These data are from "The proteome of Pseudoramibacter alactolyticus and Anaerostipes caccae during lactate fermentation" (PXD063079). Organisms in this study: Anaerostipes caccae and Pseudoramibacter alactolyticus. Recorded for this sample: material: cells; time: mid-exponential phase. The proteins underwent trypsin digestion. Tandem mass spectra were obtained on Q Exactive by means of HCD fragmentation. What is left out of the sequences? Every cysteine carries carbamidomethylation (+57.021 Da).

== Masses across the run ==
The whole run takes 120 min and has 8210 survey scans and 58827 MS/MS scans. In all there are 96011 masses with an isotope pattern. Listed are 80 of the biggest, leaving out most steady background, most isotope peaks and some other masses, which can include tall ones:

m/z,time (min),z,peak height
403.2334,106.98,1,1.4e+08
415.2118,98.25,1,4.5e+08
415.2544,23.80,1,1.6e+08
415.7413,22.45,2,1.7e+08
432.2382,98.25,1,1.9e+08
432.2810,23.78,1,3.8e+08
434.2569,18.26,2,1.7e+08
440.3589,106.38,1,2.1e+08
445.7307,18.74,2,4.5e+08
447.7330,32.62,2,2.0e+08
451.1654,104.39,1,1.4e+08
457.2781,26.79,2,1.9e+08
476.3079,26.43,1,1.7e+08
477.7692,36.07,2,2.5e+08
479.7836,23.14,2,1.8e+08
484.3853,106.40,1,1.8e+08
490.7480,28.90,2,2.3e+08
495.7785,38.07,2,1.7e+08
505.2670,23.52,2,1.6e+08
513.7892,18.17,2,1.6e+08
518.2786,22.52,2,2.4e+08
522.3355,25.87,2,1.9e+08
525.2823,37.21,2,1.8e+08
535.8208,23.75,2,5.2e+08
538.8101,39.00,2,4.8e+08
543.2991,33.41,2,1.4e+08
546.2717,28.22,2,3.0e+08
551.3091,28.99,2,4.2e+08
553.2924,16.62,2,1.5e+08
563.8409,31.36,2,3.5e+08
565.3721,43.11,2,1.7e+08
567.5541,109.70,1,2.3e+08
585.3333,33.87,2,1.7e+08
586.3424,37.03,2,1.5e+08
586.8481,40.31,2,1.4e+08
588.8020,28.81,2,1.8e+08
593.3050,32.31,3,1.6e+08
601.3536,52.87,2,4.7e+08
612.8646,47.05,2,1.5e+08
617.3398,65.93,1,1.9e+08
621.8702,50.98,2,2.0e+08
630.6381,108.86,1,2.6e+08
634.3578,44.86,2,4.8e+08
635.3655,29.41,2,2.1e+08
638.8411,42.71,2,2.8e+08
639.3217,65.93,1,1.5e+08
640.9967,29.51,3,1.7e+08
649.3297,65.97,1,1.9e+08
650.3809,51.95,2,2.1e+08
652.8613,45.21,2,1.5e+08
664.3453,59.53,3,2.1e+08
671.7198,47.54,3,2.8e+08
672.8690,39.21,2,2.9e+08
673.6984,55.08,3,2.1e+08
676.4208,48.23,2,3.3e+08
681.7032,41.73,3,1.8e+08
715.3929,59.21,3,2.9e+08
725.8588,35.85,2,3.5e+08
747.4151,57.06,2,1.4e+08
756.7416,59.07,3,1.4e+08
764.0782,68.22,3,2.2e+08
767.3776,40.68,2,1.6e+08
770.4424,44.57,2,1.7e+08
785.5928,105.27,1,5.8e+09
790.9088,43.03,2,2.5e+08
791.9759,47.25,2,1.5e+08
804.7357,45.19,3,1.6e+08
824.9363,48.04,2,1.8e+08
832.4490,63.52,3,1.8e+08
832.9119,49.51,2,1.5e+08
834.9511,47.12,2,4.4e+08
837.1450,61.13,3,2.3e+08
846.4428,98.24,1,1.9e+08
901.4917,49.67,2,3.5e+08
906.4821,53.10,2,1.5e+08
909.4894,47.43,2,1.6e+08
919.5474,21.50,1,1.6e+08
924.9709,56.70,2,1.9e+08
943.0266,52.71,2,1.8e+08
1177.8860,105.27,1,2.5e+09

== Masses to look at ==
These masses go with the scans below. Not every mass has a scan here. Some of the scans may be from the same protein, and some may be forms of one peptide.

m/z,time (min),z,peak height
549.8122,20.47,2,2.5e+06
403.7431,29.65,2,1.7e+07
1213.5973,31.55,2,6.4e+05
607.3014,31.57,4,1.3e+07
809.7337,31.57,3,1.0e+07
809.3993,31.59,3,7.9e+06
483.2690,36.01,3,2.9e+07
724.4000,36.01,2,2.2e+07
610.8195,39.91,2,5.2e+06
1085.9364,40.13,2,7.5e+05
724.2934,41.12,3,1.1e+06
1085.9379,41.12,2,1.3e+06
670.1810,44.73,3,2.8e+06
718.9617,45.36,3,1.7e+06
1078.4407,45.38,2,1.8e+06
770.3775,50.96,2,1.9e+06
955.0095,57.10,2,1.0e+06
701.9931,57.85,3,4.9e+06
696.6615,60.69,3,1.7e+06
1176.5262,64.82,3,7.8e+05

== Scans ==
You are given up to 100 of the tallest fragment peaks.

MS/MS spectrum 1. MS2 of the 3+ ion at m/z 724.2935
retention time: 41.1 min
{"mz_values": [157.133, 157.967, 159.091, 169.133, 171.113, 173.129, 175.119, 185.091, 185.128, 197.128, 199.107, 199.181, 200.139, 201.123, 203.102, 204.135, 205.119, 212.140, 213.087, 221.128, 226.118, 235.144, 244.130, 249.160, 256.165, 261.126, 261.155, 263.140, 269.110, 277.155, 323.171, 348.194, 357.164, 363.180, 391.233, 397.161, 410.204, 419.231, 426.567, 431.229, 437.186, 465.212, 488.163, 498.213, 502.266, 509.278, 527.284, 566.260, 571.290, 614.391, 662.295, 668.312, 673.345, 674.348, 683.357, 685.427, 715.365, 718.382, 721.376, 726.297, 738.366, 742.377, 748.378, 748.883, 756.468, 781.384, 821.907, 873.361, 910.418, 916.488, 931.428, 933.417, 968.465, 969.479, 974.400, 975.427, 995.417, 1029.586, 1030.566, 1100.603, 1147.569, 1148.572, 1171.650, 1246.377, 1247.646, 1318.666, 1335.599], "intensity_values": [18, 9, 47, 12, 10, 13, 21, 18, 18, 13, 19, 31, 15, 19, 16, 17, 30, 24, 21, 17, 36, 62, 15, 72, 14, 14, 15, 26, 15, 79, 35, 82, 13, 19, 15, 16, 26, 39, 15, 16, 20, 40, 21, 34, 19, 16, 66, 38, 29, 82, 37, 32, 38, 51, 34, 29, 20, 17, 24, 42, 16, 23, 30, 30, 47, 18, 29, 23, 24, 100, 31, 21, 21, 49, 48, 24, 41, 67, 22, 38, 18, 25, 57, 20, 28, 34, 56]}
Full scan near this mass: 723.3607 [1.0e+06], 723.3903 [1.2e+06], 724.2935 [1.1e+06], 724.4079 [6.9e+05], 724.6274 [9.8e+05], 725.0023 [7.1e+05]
Labelled peaks: {"261.155": "y2 +NK", "465.212": "y4 +GM(ox)", "566.260": "y5 +T", "726.297": "y6 +C", "873.361": "y7 +F", "437.186": "y7(2+)", "974.400": "y8 +T", "263.140": "b2 +YV", "244.130": "y2-NH3", "502.266": "y5-CH4SO", "662.295": "y6-CH4SO", "235.144": "a2", "159.091": "Imm-W"}
Interpretation: YVMNDEEWETFCTGM(ox)NK isolated at M+1
Estimated confidence: very likely

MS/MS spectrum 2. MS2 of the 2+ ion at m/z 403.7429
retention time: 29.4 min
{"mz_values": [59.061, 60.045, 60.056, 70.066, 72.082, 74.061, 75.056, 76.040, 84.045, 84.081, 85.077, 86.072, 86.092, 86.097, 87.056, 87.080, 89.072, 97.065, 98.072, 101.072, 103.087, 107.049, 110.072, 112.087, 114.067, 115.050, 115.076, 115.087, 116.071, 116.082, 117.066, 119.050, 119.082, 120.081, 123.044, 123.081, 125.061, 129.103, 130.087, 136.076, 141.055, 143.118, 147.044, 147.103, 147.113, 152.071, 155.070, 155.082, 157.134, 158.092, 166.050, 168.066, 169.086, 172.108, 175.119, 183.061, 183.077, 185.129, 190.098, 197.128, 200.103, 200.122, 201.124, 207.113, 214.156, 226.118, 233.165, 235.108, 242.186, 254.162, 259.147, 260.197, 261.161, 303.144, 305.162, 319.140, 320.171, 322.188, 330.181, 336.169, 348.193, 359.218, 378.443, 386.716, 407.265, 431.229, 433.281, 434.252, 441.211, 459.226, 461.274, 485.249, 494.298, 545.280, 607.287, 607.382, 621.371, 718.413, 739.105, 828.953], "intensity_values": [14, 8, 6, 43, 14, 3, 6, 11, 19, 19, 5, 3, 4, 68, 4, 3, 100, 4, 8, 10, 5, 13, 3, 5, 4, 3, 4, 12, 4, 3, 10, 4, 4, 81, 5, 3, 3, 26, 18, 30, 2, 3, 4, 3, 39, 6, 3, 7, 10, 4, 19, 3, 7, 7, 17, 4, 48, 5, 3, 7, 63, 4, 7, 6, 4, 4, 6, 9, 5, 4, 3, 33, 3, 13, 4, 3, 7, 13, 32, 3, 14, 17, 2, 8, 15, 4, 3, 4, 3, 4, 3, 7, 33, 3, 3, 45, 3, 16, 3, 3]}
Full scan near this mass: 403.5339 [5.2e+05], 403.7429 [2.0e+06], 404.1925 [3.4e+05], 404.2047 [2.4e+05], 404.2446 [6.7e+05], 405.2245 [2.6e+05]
Labelled peaks: {"147.113": "y1 +K", "260.197": "y2 +L", "407.265": "y3 +F", "494.298": "y4 +S", "607.382": "y5 +L", "200.103": "b2 +AQ", "129.103": "y1-H2O", "130.087": "y1-NH3", "242.186": "y2-H2O", "718.413": "y6-NH3", "359.218": "y6-H2O(2+)", "183.077": "b2-NH3", "172.108": "a2", "330.181": "internal LSF-H2O", "348.193": "internal LSF", "461.274": "internal LSFL", "60.045": "Imm-S", "84.045": "Imm-Q-NH3", "84.081": "Imm-K-NH3", "86.097": "Imm-L/I", "101.072": "Imm-Q", "120.081": "Imm-F"}
Interpretation: AQLSFLK
Estimated confidence: near certain

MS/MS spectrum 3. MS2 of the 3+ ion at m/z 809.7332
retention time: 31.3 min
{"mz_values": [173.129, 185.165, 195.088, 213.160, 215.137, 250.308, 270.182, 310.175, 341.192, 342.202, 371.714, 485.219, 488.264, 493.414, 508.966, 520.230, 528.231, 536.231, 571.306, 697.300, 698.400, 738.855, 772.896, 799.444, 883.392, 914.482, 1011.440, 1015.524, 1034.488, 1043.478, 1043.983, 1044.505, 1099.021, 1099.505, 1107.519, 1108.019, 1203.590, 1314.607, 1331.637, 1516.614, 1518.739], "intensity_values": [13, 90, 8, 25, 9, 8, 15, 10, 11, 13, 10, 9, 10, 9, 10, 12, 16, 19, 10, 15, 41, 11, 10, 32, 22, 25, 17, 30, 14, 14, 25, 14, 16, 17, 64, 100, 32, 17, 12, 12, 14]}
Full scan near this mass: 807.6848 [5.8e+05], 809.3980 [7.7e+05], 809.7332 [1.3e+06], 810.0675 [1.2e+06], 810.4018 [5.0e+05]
Labelled peaks: {"341.192": "y3 +GHK", "488.264": "y4 +F", "698.400": "y6 +PI", "799.444": "y7 +T", "914.482": "y8 +D", "1015.524": "y9 +T", "1203.590": "y11 +GM", "1331.637": "y12 +Q", "1043.478": "y19(2+)", "1107.519": "y21(2+) +GA", "213.160": "b2 +VI", "270.182": "b3 +G", "1314.607": "y12-NH3", "1099.021": "y21-NH3(2+)", "1034.488": "b20-H2O(2+)", "185.165": "a2", "195.088": "internal GH", "1043.983": "y19(2+) iso1", "1108.019": "y21(2+) iso1"}
Interpretation: VIGASEQSHSVQGMTDTPIFGHK isolated at M+1
Estimated confidence: near certain

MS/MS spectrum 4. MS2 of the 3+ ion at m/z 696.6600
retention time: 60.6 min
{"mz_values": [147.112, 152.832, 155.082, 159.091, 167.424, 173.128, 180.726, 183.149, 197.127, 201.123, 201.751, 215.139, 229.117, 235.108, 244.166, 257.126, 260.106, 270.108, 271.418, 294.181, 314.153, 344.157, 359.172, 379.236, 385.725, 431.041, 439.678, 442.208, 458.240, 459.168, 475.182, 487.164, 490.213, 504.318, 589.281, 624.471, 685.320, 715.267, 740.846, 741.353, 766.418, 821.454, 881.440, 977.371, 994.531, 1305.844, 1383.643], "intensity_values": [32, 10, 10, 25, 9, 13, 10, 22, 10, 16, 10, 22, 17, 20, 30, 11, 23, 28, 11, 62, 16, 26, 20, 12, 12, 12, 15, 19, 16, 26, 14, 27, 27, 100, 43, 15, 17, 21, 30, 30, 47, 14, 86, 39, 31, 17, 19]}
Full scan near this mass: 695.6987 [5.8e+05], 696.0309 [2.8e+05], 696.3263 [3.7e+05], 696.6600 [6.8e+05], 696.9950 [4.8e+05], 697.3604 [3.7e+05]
Labelled peaks: {"147.112": "y1 +K", "294.181": "y2 +F", "504.318": "y4 +PI", "766.418": "y6 +FD", "881.440": "y7 +D", "994.531": "y8 +I", "1383.643": "y12", "740.846": "y13(2+) +P", "260.106": "b3 +MGA", "490.213": "b5-H2O", "589.281": "b6-H2O", "155.082": "internal PG", "173.128": "internal TV-CO", "197.127": "internal VP", "201.123": "internal TV", "229.117": "internal ID", "270.108": "internal PGD", "475.182": "internal DFDP", "487.164": "internal PGDGC", "741.353": "y13(2+) iso1"}
Interpretation: MGAFTVPGDGCIDFDPIFK isolated at M+1
Estimated confidence: near certain

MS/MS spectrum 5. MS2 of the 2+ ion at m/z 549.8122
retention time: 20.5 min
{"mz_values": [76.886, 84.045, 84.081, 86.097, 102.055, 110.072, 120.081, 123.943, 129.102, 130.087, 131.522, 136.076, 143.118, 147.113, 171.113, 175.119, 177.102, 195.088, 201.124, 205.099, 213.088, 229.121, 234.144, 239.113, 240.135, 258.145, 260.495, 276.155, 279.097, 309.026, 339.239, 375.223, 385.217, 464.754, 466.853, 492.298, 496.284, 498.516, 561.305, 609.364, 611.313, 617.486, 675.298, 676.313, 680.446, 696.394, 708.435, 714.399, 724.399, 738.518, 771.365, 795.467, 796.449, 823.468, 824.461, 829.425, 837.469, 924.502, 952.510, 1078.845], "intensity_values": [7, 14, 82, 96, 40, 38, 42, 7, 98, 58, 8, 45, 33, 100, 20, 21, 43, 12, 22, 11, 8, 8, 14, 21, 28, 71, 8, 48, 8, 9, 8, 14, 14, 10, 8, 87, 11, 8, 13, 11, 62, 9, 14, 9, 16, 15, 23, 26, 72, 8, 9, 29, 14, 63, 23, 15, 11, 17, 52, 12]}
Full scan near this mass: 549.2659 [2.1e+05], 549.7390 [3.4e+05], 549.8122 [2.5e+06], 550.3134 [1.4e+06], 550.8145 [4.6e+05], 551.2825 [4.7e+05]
Labelled peaks: {"147.113": "y1 +K", "276.155": "y2 +E", "375.223": "y3 +V", "714.399": "y6 +PEI", "492.298": "y8(2+) +IR", "229.121": "b2 +DI", "385.217": "b3 +R", "611.313": "b5 +PE", "724.399": "b6 +I", "823.468": "b7 +V", "952.510": "b8 +E", "129.102": "y1-H2O", "130.087": "y1-NH3", "258.145": "y2-H2O", "696.394": "y6-H2O", "201.124": "a2", "795.467": "a7", "496.284": "internal IRPE", "84.045": "Imm-E-H2O", "84.081": "Imm-K-NH3", "86.097": "Imm-L/I", "102.055": "Imm-E"}
Interpretation: DIRPEIVEK
Estimated confidence: near certain

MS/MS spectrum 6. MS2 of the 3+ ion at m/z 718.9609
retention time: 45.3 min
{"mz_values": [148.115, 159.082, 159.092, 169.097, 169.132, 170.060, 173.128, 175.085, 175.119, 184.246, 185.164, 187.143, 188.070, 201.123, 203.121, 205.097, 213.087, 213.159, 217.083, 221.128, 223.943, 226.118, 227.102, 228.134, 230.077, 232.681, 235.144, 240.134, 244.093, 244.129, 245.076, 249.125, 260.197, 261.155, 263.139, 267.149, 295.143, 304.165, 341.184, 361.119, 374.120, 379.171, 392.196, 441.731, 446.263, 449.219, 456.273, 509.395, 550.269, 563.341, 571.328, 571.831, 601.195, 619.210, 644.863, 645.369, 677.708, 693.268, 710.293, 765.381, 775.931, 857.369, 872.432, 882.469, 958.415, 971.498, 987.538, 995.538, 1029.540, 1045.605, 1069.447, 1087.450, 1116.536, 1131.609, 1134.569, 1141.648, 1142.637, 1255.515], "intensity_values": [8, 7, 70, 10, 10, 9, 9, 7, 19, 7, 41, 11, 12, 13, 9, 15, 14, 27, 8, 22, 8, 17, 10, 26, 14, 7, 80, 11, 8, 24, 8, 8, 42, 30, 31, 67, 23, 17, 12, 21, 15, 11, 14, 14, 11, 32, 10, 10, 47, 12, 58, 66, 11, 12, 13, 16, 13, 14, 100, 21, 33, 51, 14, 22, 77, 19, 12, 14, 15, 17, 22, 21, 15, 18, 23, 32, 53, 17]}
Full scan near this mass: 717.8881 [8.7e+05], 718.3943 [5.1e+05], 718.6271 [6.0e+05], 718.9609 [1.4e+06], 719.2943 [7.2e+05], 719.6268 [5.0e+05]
Labelled peaks: {"261.155": "y2 +NK", "392.196": "y3 +M", "449.219": "y4 +G", "550.269": "y5 +T", "710.293": "y6 +C", "857.369": "y7 +F", "958.415": "y8 +T", "1087.450": "y9 +E", "263.139": "b2 +YV", "244.129": "y2-NH3", "693.268": "y6-NH3", "1069.447": "y9-H2O", "1255.515": "y10-H2O", "235.144": "a2", "361.119": "internal MND", "374.120": "internal DEE", "159.092": "Imm-W"}
Interpretation: YVMNDEEWETFCTGMNK isolated at M+1
Estimated confidence: near certain

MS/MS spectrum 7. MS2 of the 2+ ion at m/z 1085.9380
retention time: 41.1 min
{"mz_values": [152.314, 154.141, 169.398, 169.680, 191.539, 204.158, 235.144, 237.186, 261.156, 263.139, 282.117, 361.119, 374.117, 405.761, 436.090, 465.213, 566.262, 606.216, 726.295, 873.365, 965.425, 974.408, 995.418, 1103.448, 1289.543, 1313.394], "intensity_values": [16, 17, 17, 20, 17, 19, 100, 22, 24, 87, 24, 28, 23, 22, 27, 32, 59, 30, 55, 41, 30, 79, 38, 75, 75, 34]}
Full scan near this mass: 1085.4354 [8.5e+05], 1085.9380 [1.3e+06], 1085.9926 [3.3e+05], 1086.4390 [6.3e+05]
Labelled peaks: {"261.156": "y2 +NK", "465.213": "y4 +GM(ox)", "566.262": "y5 +T", "726.295": "y6 +C", "873.365": "y7 +F", "974.408": "y8 +T", "1103.448": "y9 +E", "1289.543": "y10 +W", "263.139": "b2 +YV", "606.216": "b5-NH3", "235.144": "a2", "361.119": "internal MND", "374.117": "internal DEE"}
Interpretation: YVMNDEEWETFCTGM(ox)NK isolated at M+1
Estimated confidence: near certain

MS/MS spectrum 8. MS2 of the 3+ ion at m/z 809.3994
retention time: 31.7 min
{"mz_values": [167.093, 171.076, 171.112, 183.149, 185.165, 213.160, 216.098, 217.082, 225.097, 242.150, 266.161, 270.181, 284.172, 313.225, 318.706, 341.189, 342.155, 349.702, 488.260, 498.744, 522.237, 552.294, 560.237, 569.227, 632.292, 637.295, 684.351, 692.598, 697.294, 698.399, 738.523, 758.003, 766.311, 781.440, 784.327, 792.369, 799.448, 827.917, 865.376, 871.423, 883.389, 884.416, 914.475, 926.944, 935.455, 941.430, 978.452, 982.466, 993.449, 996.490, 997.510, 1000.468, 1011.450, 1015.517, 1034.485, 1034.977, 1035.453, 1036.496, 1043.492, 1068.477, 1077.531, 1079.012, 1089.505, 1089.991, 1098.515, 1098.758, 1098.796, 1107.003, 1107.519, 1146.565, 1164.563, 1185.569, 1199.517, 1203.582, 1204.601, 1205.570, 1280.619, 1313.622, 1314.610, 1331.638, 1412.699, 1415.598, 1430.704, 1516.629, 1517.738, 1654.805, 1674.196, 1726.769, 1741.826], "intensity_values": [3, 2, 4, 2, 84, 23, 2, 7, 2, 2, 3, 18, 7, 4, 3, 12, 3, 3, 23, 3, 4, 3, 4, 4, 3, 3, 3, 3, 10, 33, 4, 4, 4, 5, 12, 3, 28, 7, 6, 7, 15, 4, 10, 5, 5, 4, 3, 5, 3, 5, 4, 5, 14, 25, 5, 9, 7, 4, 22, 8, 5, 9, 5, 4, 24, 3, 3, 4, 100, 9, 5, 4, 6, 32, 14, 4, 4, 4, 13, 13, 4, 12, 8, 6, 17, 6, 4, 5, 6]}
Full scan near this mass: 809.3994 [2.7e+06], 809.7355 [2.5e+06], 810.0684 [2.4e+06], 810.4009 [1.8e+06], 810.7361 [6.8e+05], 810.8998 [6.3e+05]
Labelled peaks: {"284.172": "y2 +HK", "341.189": "y3 +G", "488.260": "y4 +F", "698.399": "y6 +PI", "349.702": "y6(2+)", "799.448": "y7 +T", "914.475": "y8 +D", "1015.517": "y9 +T", "1146.565": "y10 +M", "1203.582": "y11 +G", "1331.638": "y12 +Q", "1430.704": "y13 +V", "1517.738": "y14 +S", "1654.805": "y15 +H", "827.917": "y15(2+)", "1741.826": "y16 +S", "871.423": "y16(2+)", "935.455": "y17(2+) +Q", "1079.012": "y20(2+) +ASE", "1107.519": "y21(2+) +G", "213.160": "b2 +VI", "270.181": "b3 +G", "996.490": "b10", "498.744": "b10(2+)", "1280.619": "b13 +VQG", "1043.492": "b20(2+)", "266.161": "y2-H2O", "781.440": "y7-H2O", "997.510": "y9-H2O", "1185.569": "y11-H2O", "1313.622": "y12-H2O", "1314.610": "y12-NH3", "1412.699": "y13-H2O", "926.944": "y17-NH3(2+)", "1098.515": "y21-H2O(2+)", "978.452": "b10-H2O", "1077.531": "b11-H2O", "1205.570": "b12-H2O", "632.292": "b13-NH3(2+)", "1034.485": "b20-H2O(2+)", "1034.977": "b20-NH3(2+)", "185.165": "a2", "171.112": "internal IG", "216.098": "internal QS", "217.082": "internal SE", "225.097": "internal SH", "242.150": "internal IGA", "342.155": "internal FGH", "552.294": "internal PIFGH"}
Interpretation: VIGASEQSHSVQGMTDTPIFGHK
Estimated confidence: near certain

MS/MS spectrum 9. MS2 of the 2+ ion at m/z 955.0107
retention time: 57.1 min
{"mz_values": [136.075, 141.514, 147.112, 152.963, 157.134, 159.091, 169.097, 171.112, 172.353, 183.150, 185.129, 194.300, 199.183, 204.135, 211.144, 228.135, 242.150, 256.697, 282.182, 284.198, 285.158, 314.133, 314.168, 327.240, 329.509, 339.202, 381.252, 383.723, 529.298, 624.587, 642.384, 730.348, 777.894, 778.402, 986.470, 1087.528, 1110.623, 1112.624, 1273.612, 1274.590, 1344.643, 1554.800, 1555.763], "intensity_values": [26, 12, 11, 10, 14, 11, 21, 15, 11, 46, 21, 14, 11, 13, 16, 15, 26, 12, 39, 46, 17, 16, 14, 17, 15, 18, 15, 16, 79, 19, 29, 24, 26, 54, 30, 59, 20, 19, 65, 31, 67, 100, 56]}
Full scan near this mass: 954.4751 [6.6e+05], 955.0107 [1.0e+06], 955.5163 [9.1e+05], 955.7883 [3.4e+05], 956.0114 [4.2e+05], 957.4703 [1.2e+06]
Labelled peaks: {"147.112": "y1 +K", "204.135": "y2 +G", "529.298": "y5 +PDL", "642.384": "y6 +L", "986.470": "y9 +NDD", "1087.528": "y10 +T", "1273.612": "y11 +W", "1344.643": "y12 +A", "1554.800": "y14 +PI", "777.894": "y14(2+)", "171.112": "b2 +LG", "284.198": "b3 +I", "157.134": "internal IA-CO", "169.097": "internal AP", "183.150": "internal PI-CO", "185.129": "internal IA", "211.144": "internal PI", "242.150": "internal GIA", "282.182": "internal IAP", "339.202": "internal GIAP", "159.091": "Imm-W"}
Interpretation: LGIAPIAWTNDDLPDLGK
Estimated confidence: near certain

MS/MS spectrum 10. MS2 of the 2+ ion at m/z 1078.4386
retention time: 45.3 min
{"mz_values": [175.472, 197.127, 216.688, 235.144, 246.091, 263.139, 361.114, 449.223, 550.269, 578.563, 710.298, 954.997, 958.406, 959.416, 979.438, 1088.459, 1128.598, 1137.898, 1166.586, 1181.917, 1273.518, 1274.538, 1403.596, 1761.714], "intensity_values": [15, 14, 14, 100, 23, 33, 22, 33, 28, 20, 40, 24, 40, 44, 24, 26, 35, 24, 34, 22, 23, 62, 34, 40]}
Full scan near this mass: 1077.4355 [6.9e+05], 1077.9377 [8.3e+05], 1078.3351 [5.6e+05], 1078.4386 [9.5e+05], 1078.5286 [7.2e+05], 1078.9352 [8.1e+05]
Labelled peaks: {"449.223": "y4", "550.269": "y5 +T", "710.298": "y6 +C", "958.406": "y8 +TF", "1273.518": "y10 +WE", "263.139": "b2 +YV", "235.144": "a2", "959.416": "y8 iso1"}
Interpretation: YVMNDEEWETFCTGMNK isolated at M+2
Estimated confidence: very likely

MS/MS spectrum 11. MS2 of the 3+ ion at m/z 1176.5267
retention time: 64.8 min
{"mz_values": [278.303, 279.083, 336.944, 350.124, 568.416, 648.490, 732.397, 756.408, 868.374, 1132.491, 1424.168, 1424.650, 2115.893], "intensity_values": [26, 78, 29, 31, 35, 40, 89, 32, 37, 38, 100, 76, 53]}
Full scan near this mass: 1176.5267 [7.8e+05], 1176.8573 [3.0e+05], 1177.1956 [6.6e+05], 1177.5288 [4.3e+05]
Labelled peaks: {"732.397": "y6", "1424.168": "y25(2+)", "279.083": "b2 +M(ox)M", "350.124": "b3 +A", "1424.650": "b13"}
Interpretation: M(ox)MADTDPAYVSLLFDTGHFTYCGADPLEM(ox)VK
Estimated confidence: long shot
Alternatives: MM(ox)ADTDPAYVSLLFDTGHFTYCGADPLEM(ox)VK, long shot
The doubt is over which residue is modified.

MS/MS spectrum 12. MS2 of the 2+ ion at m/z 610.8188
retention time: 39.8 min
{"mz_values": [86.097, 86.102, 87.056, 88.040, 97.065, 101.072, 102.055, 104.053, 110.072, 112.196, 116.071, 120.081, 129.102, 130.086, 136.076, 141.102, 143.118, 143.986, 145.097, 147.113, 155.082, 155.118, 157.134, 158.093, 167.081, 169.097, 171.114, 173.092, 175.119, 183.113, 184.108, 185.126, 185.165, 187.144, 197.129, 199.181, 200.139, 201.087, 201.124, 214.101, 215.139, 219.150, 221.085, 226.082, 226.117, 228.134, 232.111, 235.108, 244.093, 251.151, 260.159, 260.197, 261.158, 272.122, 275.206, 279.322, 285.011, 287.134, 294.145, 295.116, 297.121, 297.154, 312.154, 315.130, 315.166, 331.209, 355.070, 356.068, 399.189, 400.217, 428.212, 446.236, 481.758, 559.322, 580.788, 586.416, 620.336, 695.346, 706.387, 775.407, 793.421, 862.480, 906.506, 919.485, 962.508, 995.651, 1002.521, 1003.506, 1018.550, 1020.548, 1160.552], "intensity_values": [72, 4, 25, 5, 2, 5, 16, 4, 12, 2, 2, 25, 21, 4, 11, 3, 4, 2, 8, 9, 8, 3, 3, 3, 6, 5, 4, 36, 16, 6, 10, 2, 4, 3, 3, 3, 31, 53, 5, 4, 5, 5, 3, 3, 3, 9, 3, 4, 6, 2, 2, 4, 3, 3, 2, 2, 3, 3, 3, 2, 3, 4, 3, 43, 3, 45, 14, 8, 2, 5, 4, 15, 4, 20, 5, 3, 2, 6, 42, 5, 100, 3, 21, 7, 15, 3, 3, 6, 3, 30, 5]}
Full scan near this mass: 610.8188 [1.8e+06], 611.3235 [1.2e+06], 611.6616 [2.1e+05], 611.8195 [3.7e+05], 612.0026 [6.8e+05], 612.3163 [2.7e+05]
Labelled peaks: {"175.119": "y1 +R", "331.209": "y3 +GV", "446.236": "y4 +D", "559.322": "y5 +L", "706.387": "y6 +F", "793.421": "y7 +S", "906.506": "y8 +L", "1020.548": "y9 +N", "201.087": "b2 +AE", "315.130": "b3 +N", "428.212": "b4 +L", "158.093": "y1-NH3", "297.121": "b3-H2O", "173.092": "a2", "287.134": "a3", "400.217": "a4", "183.113": "internal LS-H2O", "200.139": "internal NL-CO", "201.124": "internal LS", "226.082": "internal EN-H2O", "228.134": "internal NL", "235.108": "internal SF", "244.093": "internal EN", "261.158": "internal FL", "272.122": "internal DGV", "297.154": "internal NLS-H2O", "315.166": "internal NLS", "86.097": "Imm-L/I", "87.056": "Imm-N", "88.040": "Imm-D", "102.055": "Imm-E", "120.081": "Imm-F"}
Interpretation: AENLSFLDGVR
Estimated confidence: near certain

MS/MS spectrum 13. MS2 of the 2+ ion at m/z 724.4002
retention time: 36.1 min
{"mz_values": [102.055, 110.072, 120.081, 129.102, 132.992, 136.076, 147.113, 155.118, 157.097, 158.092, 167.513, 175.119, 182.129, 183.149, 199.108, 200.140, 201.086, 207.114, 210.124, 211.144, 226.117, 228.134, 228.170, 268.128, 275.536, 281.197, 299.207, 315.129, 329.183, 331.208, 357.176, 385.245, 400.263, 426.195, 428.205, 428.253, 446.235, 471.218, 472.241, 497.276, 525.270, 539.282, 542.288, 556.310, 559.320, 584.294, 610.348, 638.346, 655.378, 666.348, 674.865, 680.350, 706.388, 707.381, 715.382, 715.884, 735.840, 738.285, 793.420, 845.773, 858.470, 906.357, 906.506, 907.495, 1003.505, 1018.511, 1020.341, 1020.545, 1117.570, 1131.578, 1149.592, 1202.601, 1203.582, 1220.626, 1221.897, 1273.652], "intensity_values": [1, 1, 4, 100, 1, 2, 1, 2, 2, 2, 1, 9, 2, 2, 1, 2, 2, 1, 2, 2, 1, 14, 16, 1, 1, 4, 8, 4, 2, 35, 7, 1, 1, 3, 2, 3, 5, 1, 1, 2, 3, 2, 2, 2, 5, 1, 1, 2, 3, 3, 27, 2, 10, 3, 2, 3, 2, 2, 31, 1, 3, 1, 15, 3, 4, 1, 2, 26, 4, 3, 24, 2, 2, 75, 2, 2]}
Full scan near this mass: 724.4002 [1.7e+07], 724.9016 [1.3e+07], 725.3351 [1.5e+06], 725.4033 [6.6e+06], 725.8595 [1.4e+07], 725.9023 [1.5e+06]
Against scan 12, the neutral mass is about 227.16 Da heavier. Recurring here: scan 12's y1, y3, y4, y5, y6, y7, y8 and y9. Shifted by that mass: scan 12's b2 to 428.253 (b4 here), b3 to 542.288 (b5 here), b4 to 655.378 (b6 here).
Labelled peaks: {"175.119": "y1 +R", "331.208": "y3 +GV", "446.235": "y4 +D", "559.320": "y5 +L", "706.388": "y6 +F", "793.420": "y7 +S", "906.506": "y8 +L", "1020.545": "y9 +N", "1149.592": "y10 +E", "1220.626": "y11 +A", "674.865": "y12(2+) +K", "228.170": "b2 +VK", "299.207": "b3 +A", "428.253": "b4 +E", "542.288": "b5 +N", "655.378": "b6 +L", "158.092": "y1-NH3", "1131.578": "y10-H2O", "666.348": "y12-NH3(2+)", "211.144": "b2-NH3", "281.197": "b3-H2O", "525.270": "b5-NH3", "638.346": "b6-NH3", "715.884": "precursor-NH3(2+)", "129.102": "internal GV-CO", "157.097": "internal GV", "200.140": "internal KA", "201.086": "internal AE", "228.134": "internal NL", "315.129": "internal AEN", "329.183": "internal KAE", "357.176": "internal ENL", "102.055": "Imm-E", "120.081": "Imm-F"}
Interpretation: VKAENLSFLDGVR
Estimated confidence: near certain

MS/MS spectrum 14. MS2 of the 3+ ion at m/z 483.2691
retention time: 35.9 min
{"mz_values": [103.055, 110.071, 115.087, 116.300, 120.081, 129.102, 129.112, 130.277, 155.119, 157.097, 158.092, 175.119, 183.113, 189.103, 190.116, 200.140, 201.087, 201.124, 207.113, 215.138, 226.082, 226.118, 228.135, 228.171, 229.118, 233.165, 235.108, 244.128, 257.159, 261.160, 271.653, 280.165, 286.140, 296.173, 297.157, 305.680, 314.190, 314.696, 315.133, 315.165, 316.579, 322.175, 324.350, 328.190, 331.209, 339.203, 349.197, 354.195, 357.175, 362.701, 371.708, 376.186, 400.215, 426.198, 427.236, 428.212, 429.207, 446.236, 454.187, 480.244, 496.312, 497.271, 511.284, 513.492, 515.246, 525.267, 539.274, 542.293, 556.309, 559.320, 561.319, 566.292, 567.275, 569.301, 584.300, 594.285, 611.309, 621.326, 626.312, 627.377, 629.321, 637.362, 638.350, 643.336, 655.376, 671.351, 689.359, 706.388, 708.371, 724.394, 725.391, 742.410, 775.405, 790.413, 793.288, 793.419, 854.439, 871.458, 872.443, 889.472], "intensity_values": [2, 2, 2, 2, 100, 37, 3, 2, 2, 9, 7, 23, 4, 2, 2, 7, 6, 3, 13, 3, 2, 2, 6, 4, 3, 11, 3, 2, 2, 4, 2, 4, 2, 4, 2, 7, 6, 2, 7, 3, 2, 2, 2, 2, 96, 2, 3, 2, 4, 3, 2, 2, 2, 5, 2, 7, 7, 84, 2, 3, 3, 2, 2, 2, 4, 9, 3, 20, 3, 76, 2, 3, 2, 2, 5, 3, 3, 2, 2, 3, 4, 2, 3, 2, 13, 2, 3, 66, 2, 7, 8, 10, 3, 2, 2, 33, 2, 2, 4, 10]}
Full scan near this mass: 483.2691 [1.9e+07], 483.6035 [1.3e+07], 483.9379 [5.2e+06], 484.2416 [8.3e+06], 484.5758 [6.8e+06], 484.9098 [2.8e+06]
The same neutral mass as scan 13, at another charge and at about the same time. The peaks in common include that scan's b5, b6, y1, y3, y4, y5, y6 and y7.
Labelled peaks: {"175.119": "y1 +R", "331.209": "y3 +GV", "446.236": "y4 +D", "559.320": "y5 +L", "280.165": "y5(2+)", "706.388": "y6 +F", "793.419": "y7 +S", "228.171": "b2 +VK", "542.293": "b5 +AEN", "271.653": "b5(2+)", "655.376": "b6 +L", "328.190": "b6(2+)", "742.410": "b7 +S", "371.708": "b7(2+)", "889.472": "b8 +F", "158.092": "y1-NH3", "257.159": "y2-NH3", "429.207": "y4-NH3", "689.359": "y6-NH3", "775.405": "y7-H2O", "566.292": "y10-H2O(2+)", "525.267": "b5-NH3", "637.362": "b6-H2O", "638.350": "b6-NH3", "724.394": "b7-H2O", "362.701": "b7-H2O(2+)", "129.102": "internal GV-CO", "157.097": "internal GV", "183.113": "internal LS-H2O", "200.140": "internal KA", "201.087": "internal AE", "201.124": "internal LS", "207.113": "internal SF-CO", "228.135": "internal NL", "229.118": "internal LD", "233.165": "internal FL-CO", "235.108": "internal SF", "261.160": "internal FL", "286.140": "internal LDG", "297.157": "internal NLS-H2O", "315.165": "internal NLS", "357.175": "internal ENL", "376.186": "internal FLD", "428.212": "internal AENL", "120.081": "Imm-F", "129.112": "Imm-R"}
Interpretation: VKAENLSFLDGVR
Estimated confidence: very likely

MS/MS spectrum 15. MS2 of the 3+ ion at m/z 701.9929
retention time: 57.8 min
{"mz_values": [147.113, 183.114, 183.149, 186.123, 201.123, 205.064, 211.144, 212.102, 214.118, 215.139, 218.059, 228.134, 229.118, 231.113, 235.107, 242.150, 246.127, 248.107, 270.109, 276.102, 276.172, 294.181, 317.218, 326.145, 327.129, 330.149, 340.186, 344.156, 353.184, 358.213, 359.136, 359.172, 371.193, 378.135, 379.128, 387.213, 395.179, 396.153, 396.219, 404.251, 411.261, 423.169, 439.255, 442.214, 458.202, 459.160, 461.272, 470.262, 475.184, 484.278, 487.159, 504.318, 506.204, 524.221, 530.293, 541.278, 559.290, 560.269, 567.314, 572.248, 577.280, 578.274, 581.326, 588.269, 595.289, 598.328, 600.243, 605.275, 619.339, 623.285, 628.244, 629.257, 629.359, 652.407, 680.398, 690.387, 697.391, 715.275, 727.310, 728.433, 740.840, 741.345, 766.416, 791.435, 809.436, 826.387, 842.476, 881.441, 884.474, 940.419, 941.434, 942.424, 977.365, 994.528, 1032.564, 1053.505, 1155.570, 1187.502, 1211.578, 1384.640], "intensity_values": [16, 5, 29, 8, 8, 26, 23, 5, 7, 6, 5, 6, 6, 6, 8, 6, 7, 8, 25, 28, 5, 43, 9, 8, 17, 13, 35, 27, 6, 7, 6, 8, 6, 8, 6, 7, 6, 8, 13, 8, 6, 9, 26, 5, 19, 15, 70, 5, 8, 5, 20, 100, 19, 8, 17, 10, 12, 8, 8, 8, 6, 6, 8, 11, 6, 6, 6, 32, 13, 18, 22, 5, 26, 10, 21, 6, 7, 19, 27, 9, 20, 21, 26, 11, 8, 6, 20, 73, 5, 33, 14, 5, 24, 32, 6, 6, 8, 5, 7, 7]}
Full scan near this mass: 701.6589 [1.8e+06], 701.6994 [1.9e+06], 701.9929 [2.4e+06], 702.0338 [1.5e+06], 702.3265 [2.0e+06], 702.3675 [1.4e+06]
Labelled peaks: {"147.113": "y1 +K", "294.181": "y2 +F", "504.318": "y4 +PI", "619.339": "y5 +D", "766.416": "y6 +F", "881.441": "y7 +D", "994.528": "y8 +I", "1211.578": "y10 +GC", "740.840": "y13(2+) +PGD", "205.064": "b2 +M(ox)G", "276.102": "b3 +A", "423.169": "b4 +F", "524.221": "b5 +T", "623.285": "b6 +V", "276.172": "y2-H2O", "941.434": "y17-NH3(2+)", "212.102": "b3-CH4SO", "359.172": "b4-CH4SO", "506.204": "b5-H2O", "559.290": "b6-CH4SO", "605.275": "b6-H2O", "248.107": "a3", "595.289": "a6", "270.109": "internal PGD", "327.129": "internal PGDG", "358.213": "internal PIF", "475.184": "internal DFDP", "487.159": "internal PGDGC", "600.243": "internal PGDGCI", "741.345": "y13(2+) iso1"}
Interpretation: M(ox)GAFTVPGDGCIDFDPIFK isolated at M+1
Estimated confidence: near certain

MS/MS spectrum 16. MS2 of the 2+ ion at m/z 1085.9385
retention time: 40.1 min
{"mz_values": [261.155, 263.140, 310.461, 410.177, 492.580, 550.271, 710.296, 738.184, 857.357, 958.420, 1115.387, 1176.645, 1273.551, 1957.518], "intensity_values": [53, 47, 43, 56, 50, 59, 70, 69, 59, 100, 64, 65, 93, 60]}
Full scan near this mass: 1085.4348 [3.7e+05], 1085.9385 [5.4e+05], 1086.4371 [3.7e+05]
Labelled peaks: {"261.155": "y2 +NK", "550.271": "y5 +TGM", "710.296": "y6 +C", "857.357": "y7 +F", "958.420": "y8 +T", "1273.551": "y10 +WE", "263.140": "b2 +YV", "410.177": "b3 +M(ox)"}
Interpretation: YVM(ox)NDEEWETFCTGMNK isolated at M+1
Estimated confidence: near certain

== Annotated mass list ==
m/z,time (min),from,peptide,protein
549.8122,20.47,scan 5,DIRPEIVEK,iolE
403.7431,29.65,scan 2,AQLSFLK,iolE
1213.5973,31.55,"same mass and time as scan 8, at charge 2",VIGASEQSHSVQGMTDTPIFGHK,iolE
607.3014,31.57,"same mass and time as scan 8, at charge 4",VIGASEQSHSVQGMTDTPIFGHK,iolE
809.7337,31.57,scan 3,VIGASEQSHSVQGMTDTPIFGHK isolated at M+1,iolE
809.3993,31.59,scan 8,VIGASEQSHSVQGMTDTPIFGHK,iolE
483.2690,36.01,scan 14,VKAENLSFLDGVR,iolE
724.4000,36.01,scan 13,VKAENLSFLDGVR,iolE
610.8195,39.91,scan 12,AENLSFLDGVR,iolE
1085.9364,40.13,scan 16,YVM(ox)NDEEWETFCTGMNK isolated at M+1,iolE
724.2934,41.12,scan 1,YVMNDEEWETFCTGM(ox)NK isolated at M+1,iolE
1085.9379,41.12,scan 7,YVMNDEEWETFCTGM(ox)NK isolated at M+1,iolE
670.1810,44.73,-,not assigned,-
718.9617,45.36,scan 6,YVMNDEEWETFCTGMNK isolated at M+1,iolE
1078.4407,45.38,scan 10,YVMNDEEWETFCTGMNK isolated at M+2,iolE
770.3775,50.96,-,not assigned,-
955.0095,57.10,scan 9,LGIAPIAWTNDDLPDLGK,iolE
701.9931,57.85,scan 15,M(ox)GAFTVPGDGCIDFDPIFK isolated at M+1,iolE
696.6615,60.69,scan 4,MGAFTVPGDGCIDFDPIFK isolated at M+1,iolE
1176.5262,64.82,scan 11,M(ox)MADTDPAYVSLLFDTGHFTYCGADPLEM(ox)VK (only a guess),"iolE, if the peptide is right"

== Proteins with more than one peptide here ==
- Scans 1, 2, 3, 4, 5, 6, 7, 8, 9, 10, 12, 13, 14, 15 and 16: 8 peptides of Inosose dehydratase (iolE, B0MFL3, Anaerostipes caccae). These scans cover residues 9-26, 92-98, 104-143 and 218-258 of its 299 residues. Scan 11 may belong here too.